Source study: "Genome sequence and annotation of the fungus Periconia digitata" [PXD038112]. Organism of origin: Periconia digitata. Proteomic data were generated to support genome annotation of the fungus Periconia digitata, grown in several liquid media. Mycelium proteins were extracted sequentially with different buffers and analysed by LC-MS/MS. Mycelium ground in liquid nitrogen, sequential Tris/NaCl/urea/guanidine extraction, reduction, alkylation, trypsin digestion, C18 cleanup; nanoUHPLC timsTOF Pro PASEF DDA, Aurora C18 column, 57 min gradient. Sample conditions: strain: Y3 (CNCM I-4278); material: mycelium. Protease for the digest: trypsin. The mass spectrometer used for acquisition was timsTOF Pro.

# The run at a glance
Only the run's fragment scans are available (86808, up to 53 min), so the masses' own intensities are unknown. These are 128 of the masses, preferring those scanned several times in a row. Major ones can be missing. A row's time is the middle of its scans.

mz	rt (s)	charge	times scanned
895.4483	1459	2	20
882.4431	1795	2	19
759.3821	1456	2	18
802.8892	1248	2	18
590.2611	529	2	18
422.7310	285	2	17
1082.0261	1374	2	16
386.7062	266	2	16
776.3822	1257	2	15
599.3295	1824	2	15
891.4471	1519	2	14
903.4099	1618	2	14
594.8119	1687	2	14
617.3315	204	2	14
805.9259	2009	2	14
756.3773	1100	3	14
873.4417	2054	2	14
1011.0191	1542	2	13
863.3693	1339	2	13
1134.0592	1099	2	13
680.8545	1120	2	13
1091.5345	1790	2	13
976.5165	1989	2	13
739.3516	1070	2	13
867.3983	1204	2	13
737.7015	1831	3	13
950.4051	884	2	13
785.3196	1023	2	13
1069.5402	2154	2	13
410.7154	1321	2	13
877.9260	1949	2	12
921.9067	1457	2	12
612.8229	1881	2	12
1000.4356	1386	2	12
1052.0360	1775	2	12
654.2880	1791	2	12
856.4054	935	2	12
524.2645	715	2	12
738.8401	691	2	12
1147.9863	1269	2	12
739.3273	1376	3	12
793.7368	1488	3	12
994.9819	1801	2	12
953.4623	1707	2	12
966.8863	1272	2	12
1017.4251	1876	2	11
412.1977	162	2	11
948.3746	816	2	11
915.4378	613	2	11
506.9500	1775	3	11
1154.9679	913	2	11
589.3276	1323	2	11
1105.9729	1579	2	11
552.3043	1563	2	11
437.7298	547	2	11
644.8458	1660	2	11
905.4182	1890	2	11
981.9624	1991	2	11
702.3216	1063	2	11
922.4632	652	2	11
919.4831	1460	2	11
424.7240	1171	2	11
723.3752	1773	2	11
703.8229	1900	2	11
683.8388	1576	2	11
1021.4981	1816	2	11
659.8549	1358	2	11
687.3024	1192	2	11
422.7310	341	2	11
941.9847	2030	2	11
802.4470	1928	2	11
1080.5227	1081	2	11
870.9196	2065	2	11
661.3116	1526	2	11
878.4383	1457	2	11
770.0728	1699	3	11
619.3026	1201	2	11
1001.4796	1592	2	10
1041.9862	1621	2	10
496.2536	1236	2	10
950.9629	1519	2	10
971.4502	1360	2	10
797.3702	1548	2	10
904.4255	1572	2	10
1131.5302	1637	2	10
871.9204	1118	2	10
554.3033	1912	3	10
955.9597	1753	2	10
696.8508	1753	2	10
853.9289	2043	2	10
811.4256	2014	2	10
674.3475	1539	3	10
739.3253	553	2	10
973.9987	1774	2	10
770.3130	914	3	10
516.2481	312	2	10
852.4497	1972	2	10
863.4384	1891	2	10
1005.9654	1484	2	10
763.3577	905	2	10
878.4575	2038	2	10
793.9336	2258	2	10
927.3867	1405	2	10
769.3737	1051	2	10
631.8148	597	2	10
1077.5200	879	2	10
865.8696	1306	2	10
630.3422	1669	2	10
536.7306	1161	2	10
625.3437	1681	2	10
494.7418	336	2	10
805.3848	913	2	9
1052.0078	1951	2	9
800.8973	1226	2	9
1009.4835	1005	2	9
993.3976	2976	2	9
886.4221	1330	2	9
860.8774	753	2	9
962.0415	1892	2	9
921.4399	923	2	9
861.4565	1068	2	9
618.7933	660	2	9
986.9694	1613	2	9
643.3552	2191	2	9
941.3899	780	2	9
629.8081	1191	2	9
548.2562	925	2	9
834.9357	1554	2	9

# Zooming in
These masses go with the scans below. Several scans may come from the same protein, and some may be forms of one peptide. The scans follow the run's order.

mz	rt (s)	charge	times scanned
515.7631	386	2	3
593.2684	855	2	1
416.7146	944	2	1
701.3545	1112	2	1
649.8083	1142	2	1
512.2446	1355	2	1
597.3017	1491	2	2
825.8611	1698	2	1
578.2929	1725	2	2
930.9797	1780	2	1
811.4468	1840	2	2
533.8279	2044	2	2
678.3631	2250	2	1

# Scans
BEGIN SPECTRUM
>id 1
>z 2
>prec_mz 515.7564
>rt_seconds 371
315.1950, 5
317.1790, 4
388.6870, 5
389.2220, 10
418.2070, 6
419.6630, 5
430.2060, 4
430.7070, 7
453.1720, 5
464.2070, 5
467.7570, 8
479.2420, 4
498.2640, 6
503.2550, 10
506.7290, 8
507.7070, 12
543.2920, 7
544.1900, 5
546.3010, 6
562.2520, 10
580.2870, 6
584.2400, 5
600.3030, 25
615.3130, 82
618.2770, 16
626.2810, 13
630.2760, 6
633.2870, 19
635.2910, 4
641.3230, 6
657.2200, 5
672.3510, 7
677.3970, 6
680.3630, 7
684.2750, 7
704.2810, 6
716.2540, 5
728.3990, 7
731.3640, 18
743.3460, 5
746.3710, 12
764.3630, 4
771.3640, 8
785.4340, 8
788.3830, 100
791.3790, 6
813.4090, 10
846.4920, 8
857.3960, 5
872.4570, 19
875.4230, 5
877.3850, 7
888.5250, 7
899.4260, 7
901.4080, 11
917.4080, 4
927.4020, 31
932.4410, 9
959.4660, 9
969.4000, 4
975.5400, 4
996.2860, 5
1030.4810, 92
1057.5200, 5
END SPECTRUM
Interpreted peaks:
615.3130 → y(6)
728.3990 → y(7)
785.4340 → y(8)
872.4570 → y(9)
First choice: ASSGINGAPTR (90%)

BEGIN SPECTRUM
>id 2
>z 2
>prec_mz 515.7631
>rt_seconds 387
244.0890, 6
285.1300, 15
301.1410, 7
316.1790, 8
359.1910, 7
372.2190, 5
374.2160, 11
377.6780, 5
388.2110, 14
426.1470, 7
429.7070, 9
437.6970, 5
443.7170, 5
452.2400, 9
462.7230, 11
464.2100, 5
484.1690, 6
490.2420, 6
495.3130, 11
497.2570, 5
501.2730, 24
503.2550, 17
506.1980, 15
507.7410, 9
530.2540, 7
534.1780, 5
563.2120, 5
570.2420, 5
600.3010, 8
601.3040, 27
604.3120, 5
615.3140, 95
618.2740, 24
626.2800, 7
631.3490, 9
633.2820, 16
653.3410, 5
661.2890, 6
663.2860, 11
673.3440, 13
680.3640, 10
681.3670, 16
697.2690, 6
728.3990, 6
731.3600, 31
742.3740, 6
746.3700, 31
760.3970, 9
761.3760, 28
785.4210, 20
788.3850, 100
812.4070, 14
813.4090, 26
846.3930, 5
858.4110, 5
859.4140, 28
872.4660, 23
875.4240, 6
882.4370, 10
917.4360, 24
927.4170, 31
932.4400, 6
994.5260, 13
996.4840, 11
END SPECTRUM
Same precursor as scan 1 and at about the same time. The peaks in common include that scan's y(6), y(7) and y(8).
Interpreted peaks:
501.2730 → y(5)
615.3140 → y(6)
728.3990 → y(7)
785.4210 → y(8)
530.2540 → b(6)
570.2420 → b(7)-17
First choice: ASSGINGAPTR (99%)

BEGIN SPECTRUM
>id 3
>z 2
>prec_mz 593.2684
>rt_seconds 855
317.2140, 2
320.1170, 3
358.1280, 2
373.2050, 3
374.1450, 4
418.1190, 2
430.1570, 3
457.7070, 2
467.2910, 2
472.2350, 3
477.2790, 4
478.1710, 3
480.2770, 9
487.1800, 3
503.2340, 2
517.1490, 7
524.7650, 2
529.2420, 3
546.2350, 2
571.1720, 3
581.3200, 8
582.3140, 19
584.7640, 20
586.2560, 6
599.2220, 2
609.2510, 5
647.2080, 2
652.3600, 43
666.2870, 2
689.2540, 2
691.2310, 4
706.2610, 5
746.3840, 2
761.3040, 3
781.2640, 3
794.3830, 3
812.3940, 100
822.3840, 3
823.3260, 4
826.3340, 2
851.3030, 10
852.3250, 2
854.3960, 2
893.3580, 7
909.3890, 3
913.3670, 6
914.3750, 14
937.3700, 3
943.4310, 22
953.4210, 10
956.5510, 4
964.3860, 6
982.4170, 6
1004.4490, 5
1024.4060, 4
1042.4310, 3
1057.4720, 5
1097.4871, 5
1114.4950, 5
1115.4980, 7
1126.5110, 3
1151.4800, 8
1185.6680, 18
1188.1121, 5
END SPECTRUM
Interpreted peaks:
317.2140 → y(3)
480.2770 → y(4)
581.3200 → y(5)
652.3600 → y(6)
812.3940 → y(7)
943.4310 → y(8)
1057.4720 → y(9)
529.2420 → y(9)^2
1114.4950 → y(10)
374.1450 → b(4)
706.2610 → b(7)
982.4170 → b(9)
794.3830 → y(7)-18
1097.4871 → y(10)-17
517.1490 → b(5)-17
851.3030 → b(8)-18
964.3860 → b(9)-18
584.7640 → prec-17^2
1115.4980 → y(10) isotope
First choice: AGNMC(cam)ATYIGK (99%)

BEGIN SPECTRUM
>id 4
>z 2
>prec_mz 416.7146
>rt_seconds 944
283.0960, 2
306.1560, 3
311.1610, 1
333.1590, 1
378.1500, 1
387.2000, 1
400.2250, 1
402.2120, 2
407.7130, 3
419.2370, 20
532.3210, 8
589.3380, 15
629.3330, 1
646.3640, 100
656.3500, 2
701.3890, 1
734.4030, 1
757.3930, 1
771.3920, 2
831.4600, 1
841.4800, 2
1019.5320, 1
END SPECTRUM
Interpreted peaks:
306.1560 → y(2)
419.2370 → y(3)
532.3210 → y(4)
589.3380 → y(5)
646.3640 → y(6)
402.2120 → y(3)-17
629.3330 → y(6)-17
757.3930 → y(7)-18
283.0960 → b(4)-18
407.7130 → prec-18^2
First choice: GEGGILMR (99%)

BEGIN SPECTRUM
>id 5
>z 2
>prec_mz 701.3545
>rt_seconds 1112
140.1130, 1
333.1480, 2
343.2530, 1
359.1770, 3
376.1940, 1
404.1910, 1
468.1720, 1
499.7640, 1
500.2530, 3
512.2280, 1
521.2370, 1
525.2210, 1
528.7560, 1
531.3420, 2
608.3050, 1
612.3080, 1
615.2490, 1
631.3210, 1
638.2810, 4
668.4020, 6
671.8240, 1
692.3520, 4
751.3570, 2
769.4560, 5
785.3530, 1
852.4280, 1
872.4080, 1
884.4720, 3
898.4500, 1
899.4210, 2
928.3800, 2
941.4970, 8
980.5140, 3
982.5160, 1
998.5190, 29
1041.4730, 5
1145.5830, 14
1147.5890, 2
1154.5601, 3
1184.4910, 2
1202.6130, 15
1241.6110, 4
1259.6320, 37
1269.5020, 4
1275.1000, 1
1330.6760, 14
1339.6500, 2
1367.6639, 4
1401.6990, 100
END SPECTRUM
Interpreted peaks:
531.3420 → y(5)
668.4020 → y(6)
769.4560 → y(7)
884.4720 → y(8)
941.4970 → y(9)
998.5190 → y(10)
499.7640 → y(10)^2
1145.5830 → y(11)
1202.6130 → y(12)
1259.6320 → y(13)
1330.6760 → y(14)
404.1910 → b(5)
928.3800 → b(11)
1041.4730 → b(12)
521.2370 → b(12)^2
1154.5601 → b(13)
980.5140 → y(10)-18
1241.6110 → y(13)-18
615.2490 → b(8)-18
512.2280 → b(12)-18^2
376.1940 → a(5)
692.3520 → prec-18^2
1401.6990 → prec
First choice: AAGGFGGDTHGLLTK (99%)

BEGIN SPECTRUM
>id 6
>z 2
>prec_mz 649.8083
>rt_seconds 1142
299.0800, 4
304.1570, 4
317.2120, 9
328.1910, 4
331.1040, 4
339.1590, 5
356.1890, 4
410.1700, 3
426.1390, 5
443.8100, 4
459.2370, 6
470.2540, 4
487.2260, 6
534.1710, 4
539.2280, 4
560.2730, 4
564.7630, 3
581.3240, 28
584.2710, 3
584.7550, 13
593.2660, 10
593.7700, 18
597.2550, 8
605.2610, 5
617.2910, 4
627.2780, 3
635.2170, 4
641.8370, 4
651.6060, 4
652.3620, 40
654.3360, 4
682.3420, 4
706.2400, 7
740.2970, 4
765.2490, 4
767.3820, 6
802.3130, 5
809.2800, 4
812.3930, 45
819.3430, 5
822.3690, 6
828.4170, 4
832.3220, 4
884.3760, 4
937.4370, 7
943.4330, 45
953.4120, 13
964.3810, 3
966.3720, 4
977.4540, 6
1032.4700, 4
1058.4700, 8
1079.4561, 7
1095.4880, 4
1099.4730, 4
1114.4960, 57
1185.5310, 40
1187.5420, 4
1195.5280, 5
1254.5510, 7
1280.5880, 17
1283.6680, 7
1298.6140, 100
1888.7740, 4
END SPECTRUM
Compared with scan 3, the neutral mass is about 113.08 Da heavier. Shared peaks include scan 3's y(3), y(5), y(6), y(7), y(8) and y(10). Shifted by that mass: scan 3's b(4) to 487.2260 (b(5) here), b(7) to 819.3430 (b(8) here), b(9) to 1095.4880 (b(10) here).
Interpreted peaks:
317.2120 → y(3)
581.3240 → y(5)
652.3620 → y(6)
812.3930 → y(7)
943.4330 → y(8)
1114.4960 → y(10)
1185.5310 → y(11)
593.2660 → y(11)^2
356.1890 → b(4)
487.2260 → b(5)
819.3430 → b(8)
1095.4880 → b(10)
584.2710 → y(11)-18^2
584.7550 → y(11)-17^2
339.1590 → b(4)-17
802.3130 → b(8)-17
964.3810 → b(9)-18
459.2370 → a(5)
1298.6140 → prec
First choice: IAGNMC(cam)ATYIGK (99%)

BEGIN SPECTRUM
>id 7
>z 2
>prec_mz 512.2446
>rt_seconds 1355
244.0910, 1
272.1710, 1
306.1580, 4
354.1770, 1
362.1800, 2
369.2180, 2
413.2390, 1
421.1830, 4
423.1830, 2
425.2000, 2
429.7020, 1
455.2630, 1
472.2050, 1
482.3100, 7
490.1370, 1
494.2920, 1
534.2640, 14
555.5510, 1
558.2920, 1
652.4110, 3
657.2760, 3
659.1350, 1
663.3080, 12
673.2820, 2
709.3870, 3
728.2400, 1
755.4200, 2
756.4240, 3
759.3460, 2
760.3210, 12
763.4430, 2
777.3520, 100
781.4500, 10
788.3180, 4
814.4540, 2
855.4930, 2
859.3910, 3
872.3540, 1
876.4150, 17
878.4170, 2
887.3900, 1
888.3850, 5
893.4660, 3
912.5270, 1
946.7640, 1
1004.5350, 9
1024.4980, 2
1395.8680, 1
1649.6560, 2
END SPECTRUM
Interpreted peaks:
306.1580 → y(2)
421.1830 → y(3)
534.2640 → y(4)
663.3080 → y(5)
777.3520 → y(6)
876.4150 → y(7)
759.3460 → y(6)-18
760.3210 → y(6)-17
859.3910 → y(7)-17
429.7020 → y(7)-18^2
244.0910 → internal NE
First choice: FVNELDMR (99%)

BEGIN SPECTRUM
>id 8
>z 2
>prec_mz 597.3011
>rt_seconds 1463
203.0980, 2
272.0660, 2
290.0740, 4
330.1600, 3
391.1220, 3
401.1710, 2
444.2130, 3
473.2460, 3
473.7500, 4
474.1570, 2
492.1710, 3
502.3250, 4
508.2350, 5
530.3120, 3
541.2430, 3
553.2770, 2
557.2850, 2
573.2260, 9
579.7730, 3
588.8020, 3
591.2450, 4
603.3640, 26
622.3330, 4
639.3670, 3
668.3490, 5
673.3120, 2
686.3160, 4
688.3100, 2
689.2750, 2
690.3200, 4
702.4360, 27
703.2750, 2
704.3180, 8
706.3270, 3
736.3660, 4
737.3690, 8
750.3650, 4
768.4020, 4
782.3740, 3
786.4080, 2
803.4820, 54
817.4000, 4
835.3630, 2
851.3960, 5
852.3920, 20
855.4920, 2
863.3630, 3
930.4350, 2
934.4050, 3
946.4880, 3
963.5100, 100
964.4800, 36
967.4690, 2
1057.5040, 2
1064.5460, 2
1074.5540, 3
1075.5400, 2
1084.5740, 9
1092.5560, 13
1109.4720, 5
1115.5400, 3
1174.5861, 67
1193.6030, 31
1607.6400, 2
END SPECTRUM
Interpreted peaks:
502.3250 → y(4)
603.3640 → y(5)
702.4360 → y(6)
803.4820 → y(7)
963.5100 → y(8)
1092.5560 → y(9)
391.1220 → b(3)
492.1710 → b(4)
591.2450 → b(5)
934.4050 → b(8)
946.4880 → y(8)-17
473.2460 → y(8)-18^2
473.7500 → y(8)-17^2
1074.5540 → y(9)-18
1075.5400 → y(9)-17
474.1570 → b(4)-18
573.2260 → b(5)-18
203.0980 → a(2)
588.8020 → prec-17^2
1193.6030 → prec
First choice: TEC(cam)TVTEILK (99%)

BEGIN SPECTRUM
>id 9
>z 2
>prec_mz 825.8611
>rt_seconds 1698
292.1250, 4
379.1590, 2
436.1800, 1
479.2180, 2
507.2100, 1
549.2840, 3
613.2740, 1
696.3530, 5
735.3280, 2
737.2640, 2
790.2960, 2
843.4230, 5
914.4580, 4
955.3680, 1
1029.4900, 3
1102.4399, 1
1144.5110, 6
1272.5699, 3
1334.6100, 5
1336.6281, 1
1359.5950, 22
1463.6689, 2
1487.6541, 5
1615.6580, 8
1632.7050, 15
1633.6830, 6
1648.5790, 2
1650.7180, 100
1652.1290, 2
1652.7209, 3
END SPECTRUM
Interpreted peaks:
549.2840 → y(5)
696.3530 → y(6)
843.4230 → y(7)
914.4580 → y(8)
1029.4900 → y(9)
1144.5110 → y(10)
1272.5699 → y(12)
1359.5950 → y(13)
1487.6541 → y(14)
292.1250 → b(2)
379.1590 → b(3)
436.1800 → b(4)
507.2100 → b(5)
737.2640 → b(7)
955.3680 → b(9)
1102.4399 → b(10)
735.3280 → y(14)-18^2
790.2960 → b(8)-18
479.2180 → a(5)
1650.7180 → prec
First choice: YQSGADDAFFSDTVK (99%)

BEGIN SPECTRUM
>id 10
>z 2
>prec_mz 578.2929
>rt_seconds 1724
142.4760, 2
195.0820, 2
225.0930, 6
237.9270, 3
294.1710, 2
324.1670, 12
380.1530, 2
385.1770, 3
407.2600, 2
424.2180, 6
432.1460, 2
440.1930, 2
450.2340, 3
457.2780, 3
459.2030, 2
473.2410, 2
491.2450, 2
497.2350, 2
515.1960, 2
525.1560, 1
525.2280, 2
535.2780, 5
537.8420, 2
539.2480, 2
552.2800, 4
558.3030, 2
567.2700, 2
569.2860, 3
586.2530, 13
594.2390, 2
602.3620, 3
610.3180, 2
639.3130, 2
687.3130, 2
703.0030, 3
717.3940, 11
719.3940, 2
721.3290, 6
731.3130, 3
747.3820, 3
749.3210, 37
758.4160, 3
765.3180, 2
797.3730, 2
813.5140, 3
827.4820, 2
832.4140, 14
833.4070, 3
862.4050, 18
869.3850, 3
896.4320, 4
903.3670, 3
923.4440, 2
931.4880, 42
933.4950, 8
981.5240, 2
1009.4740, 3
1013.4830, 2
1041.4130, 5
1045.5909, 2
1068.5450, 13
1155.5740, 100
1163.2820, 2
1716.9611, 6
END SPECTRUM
Interpreted peaks:
407.2600 → y(3)
717.3940 → y(5)
832.4140 → y(6)
931.4880 → y(7)
1068.5450 → y(8)
324.1670 → b(3)
586.2530 → b(5)
749.3210 → b(6)
862.4050 → b(7)
1009.4740 → b(8)
731.3130 → b(6)-18
721.3290 → a(6)
569.2860 → prec-18^2
1155.5740 → prec
424.2180 → internal FYI
525.2280 → internal VDFY
539.2480 → internal DFYI
First choice: SHVDFYIFK (99%)

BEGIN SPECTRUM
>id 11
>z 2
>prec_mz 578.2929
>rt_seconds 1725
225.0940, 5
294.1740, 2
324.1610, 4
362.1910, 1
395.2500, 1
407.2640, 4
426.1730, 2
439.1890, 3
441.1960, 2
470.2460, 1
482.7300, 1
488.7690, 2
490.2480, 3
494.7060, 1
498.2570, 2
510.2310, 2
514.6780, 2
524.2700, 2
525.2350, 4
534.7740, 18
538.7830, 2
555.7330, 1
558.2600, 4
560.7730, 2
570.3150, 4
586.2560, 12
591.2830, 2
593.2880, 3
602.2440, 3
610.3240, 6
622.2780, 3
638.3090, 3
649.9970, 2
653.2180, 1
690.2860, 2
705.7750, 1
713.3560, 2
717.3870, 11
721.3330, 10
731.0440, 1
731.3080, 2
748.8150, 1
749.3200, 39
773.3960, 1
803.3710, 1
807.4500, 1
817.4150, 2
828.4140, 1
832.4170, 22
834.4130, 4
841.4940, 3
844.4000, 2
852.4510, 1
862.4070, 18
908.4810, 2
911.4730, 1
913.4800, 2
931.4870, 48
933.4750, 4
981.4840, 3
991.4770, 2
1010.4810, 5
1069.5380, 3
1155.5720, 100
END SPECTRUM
Same precursor as scan 10 and at about the same time. Shared peaks include scan 10's b(3), b(5), b(6), b(7), y(3), y(5), y(6) and y(7).
Interpreted peaks:
294.1740 → y(2)
407.2640 → y(3)
570.3150 → y(4)
717.3870 → y(5)
832.4170 → y(6)
931.4870 → y(7)
534.7740 → y(8)^2
225.0940 → b(2)
324.1610 → b(3)
439.1890 → b(4)
586.2560 → b(5)
749.3200 → b(6)
862.4070 → b(7)
913.4800 → y(7)-18
731.3080 → b(6)-18
844.4000 → b(7)-18
991.4770 → b(8)-18
558.2600 → a(5)
1155.5720 → prec
First choice: SHVDFYIFK (99%)

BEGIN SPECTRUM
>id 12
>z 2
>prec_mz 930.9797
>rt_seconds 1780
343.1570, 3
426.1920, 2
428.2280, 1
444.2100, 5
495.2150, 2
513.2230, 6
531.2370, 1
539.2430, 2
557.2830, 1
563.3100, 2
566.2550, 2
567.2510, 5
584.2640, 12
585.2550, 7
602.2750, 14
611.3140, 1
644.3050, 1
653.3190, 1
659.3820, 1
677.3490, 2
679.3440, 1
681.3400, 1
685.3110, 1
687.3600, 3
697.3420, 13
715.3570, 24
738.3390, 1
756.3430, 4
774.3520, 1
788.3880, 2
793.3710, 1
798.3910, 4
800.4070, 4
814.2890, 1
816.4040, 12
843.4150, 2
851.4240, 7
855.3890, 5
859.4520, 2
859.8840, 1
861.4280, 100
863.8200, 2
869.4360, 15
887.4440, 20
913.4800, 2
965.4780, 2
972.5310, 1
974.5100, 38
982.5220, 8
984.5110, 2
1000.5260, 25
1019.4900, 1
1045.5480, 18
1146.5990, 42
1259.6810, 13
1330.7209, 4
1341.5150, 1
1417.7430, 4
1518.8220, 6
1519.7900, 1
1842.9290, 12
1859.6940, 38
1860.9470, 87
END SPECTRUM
Interpreted peaks:
563.3100 → y(5)
677.3490 → y(6)
861.4280 → y(8)
974.5100 → y(9)
1045.5480 → y(10)
1146.5990 → y(11)
1259.6810 → y(12)
1330.7209 → y(13)
1417.7430 → y(14)
1518.8220 → y(15)
343.1570 → b(3)
444.2100 → b(4)
531.2370 → b(5)
602.2750 → b(6)
715.3570 → b(7)
816.4040 → b(8)
887.4440 → b(9)
1000.5260 → b(10)
843.4150 → y(8)-18
426.1920 → b(4)-18
513.2230 → b(5)-18
584.2640 → b(6)-18
585.2550 → b(6)-17
697.3420 → b(7)-18
798.3910 → b(8)-18
869.4360 → b(9)-18
982.5220 → b(10)-18
687.3600 → a(7)
859.4520 → a(9)
972.5310 → a(10)
1860.9470 → prec
First choice: ENVTSAITALPSNESSLK (99%)

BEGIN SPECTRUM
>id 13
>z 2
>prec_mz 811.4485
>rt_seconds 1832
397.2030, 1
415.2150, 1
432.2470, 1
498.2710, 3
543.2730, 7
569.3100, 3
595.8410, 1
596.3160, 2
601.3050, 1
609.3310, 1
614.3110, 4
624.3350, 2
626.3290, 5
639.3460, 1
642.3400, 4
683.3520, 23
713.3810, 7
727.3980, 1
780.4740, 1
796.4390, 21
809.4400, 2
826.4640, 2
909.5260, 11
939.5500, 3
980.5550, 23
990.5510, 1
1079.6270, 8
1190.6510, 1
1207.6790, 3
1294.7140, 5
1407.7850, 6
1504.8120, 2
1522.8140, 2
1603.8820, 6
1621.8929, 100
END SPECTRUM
Interpreted peaks:
432.2470 → y(4)
569.3100 → y(5)
626.3290 → y(6)
683.3520 → y(7)
796.4390 → y(8)
909.5260 → y(9)
980.5550 → y(10)
1079.6270 → y(11)
1207.6790 → y(12)
1294.7140 → y(13)
1407.7850 → y(14)
1522.8140 → y(15)
415.2150 → b(4)
543.2730 → b(5)
642.3400 → b(6)
713.3810 → b(7)
826.4640 → b(8)
939.5500 → b(9)
1190.6510 → b(12)
639.3460 → b(13)^2
595.8410 → y(12)-17^2
1504.8120 → y(15)-18
397.2030 → b(4)-18
624.3350 → b(6)-18
809.4400 → b(8)-17
1621.8929 → prec
First choice: VDLSQVAILGGHSVAR (99%)

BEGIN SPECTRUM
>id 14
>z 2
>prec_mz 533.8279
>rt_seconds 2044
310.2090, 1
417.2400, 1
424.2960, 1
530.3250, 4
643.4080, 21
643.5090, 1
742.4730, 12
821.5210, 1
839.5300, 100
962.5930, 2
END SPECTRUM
Interpreted peaks:
417.2400 → y(3)
530.3250 → y(4)
643.4080 → y(5)
742.4730 → y(6)
839.5300 → y(7)
821.5210 → y(7)-18
310.2090 → internal IPV
First choice: NIPVLLLER (99%)

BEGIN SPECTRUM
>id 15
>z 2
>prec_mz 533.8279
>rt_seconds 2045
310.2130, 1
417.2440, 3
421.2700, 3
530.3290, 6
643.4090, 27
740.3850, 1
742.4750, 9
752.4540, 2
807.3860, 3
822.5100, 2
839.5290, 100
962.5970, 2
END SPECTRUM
The same precursor as scan 14 and at about the same time. The peaks in common include that scan's y(3), y(4), y(5), y(6) and y(7).
Interpreted peaks:
417.2440 → y(3)
530.3290 → y(4)
643.4090 → y(5)
742.4750 → y(6)
839.5290 → y(7)
822.5100 → y(7)-17
310.2130 → internal IPV
First choice: NIPVLLLER (99%)

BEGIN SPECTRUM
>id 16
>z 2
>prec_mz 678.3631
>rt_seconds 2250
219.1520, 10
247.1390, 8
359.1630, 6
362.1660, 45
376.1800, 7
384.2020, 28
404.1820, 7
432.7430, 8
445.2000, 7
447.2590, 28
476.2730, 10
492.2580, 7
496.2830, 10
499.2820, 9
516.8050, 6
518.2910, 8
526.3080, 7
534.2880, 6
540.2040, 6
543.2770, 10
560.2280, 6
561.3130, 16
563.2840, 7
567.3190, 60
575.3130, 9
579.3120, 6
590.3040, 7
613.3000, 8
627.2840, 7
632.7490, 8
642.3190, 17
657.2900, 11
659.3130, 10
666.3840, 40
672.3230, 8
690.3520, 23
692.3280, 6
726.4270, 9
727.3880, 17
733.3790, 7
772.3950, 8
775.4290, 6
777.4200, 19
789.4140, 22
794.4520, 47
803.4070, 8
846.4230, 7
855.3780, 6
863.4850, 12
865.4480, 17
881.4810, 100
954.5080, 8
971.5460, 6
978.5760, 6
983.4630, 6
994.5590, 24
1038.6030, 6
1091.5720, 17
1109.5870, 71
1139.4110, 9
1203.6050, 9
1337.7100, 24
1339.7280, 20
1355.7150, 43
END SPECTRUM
Interpreted peaks:
496.2830 → y(5)
567.3190 → y(6)
666.3840 → y(7)
794.4520 → y(8)
881.4810 → y(9)
994.5590 → y(10)
1109.5870 → y(11)
247.1390 → b(2)
362.1660 → b(3)
690.3520 → b(6)
789.4140 → b(7)
777.4200 → y(8)-17
863.4850 → y(9)-18
1091.5720 → y(11)-18
672.3230 → b(6)-18
772.3950 → b(7)-17
219.1520 → a(2)
1355.7150 → prec
First choice: FVDLSQVAILGGH (99%)

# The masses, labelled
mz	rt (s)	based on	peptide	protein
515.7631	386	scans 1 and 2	ASSGINGAPTR	Fumarate reductase (A0A9W4UTA1)
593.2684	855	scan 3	AGNMC(cam)ATYIGK	Fumarate reductase (A0A9W4UTA1)
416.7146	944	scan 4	GEGGILMR	Fumarate reductase (A0A9W4UTA1)
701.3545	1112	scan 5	AAGGFGGDTHGLLTK	Fumarate reductase (A0A9W4UTA1)
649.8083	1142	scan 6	IAGNMC(cam)ATYIGK	Fumarate reductase (A0A9W4UTA1)
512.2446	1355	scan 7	FVNELDMR	Fumarate reductase (A0A9W4UTA1)
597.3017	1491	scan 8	TEC(cam)TVTEILK	Fumarate reductase (A0A9W4UTA1)
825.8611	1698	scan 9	YQSGADDAFFSDTVK	Fumarate reductase (A0A9W4UTA1)
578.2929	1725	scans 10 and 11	SHVDFYIFK	Fumarate reductase (A0A9W4UTA1)
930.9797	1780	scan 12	ENVTSAITALPSNESSLK	Fumarate reductase (A0A9W4UTA1)
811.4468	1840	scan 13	VDLSQVAILGGHSVAR	Fumarate reductase (A0A9W4UTA1)
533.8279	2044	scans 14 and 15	NIPVLLLER	Fumarate reductase (A0A9W4UTA1)
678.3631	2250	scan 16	FVDLSQVAILGGH	Fumarate reductase (A0A9W4UTA1)

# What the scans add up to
- Scans 1, 2, 3, 4, 5, 6, 7, 8, 9, 10, 11, 12, 13, 14, 15 and 16: 13 peptides of Fumarate reductase (PDIGIT_LOCUS13751, A0A9W4UTA1). These scans cover residues 94-102, 113-138, 174-190, 222-231, 259-273, 335-342, 347-372, 390-398 and 516-527 of its 530 residues.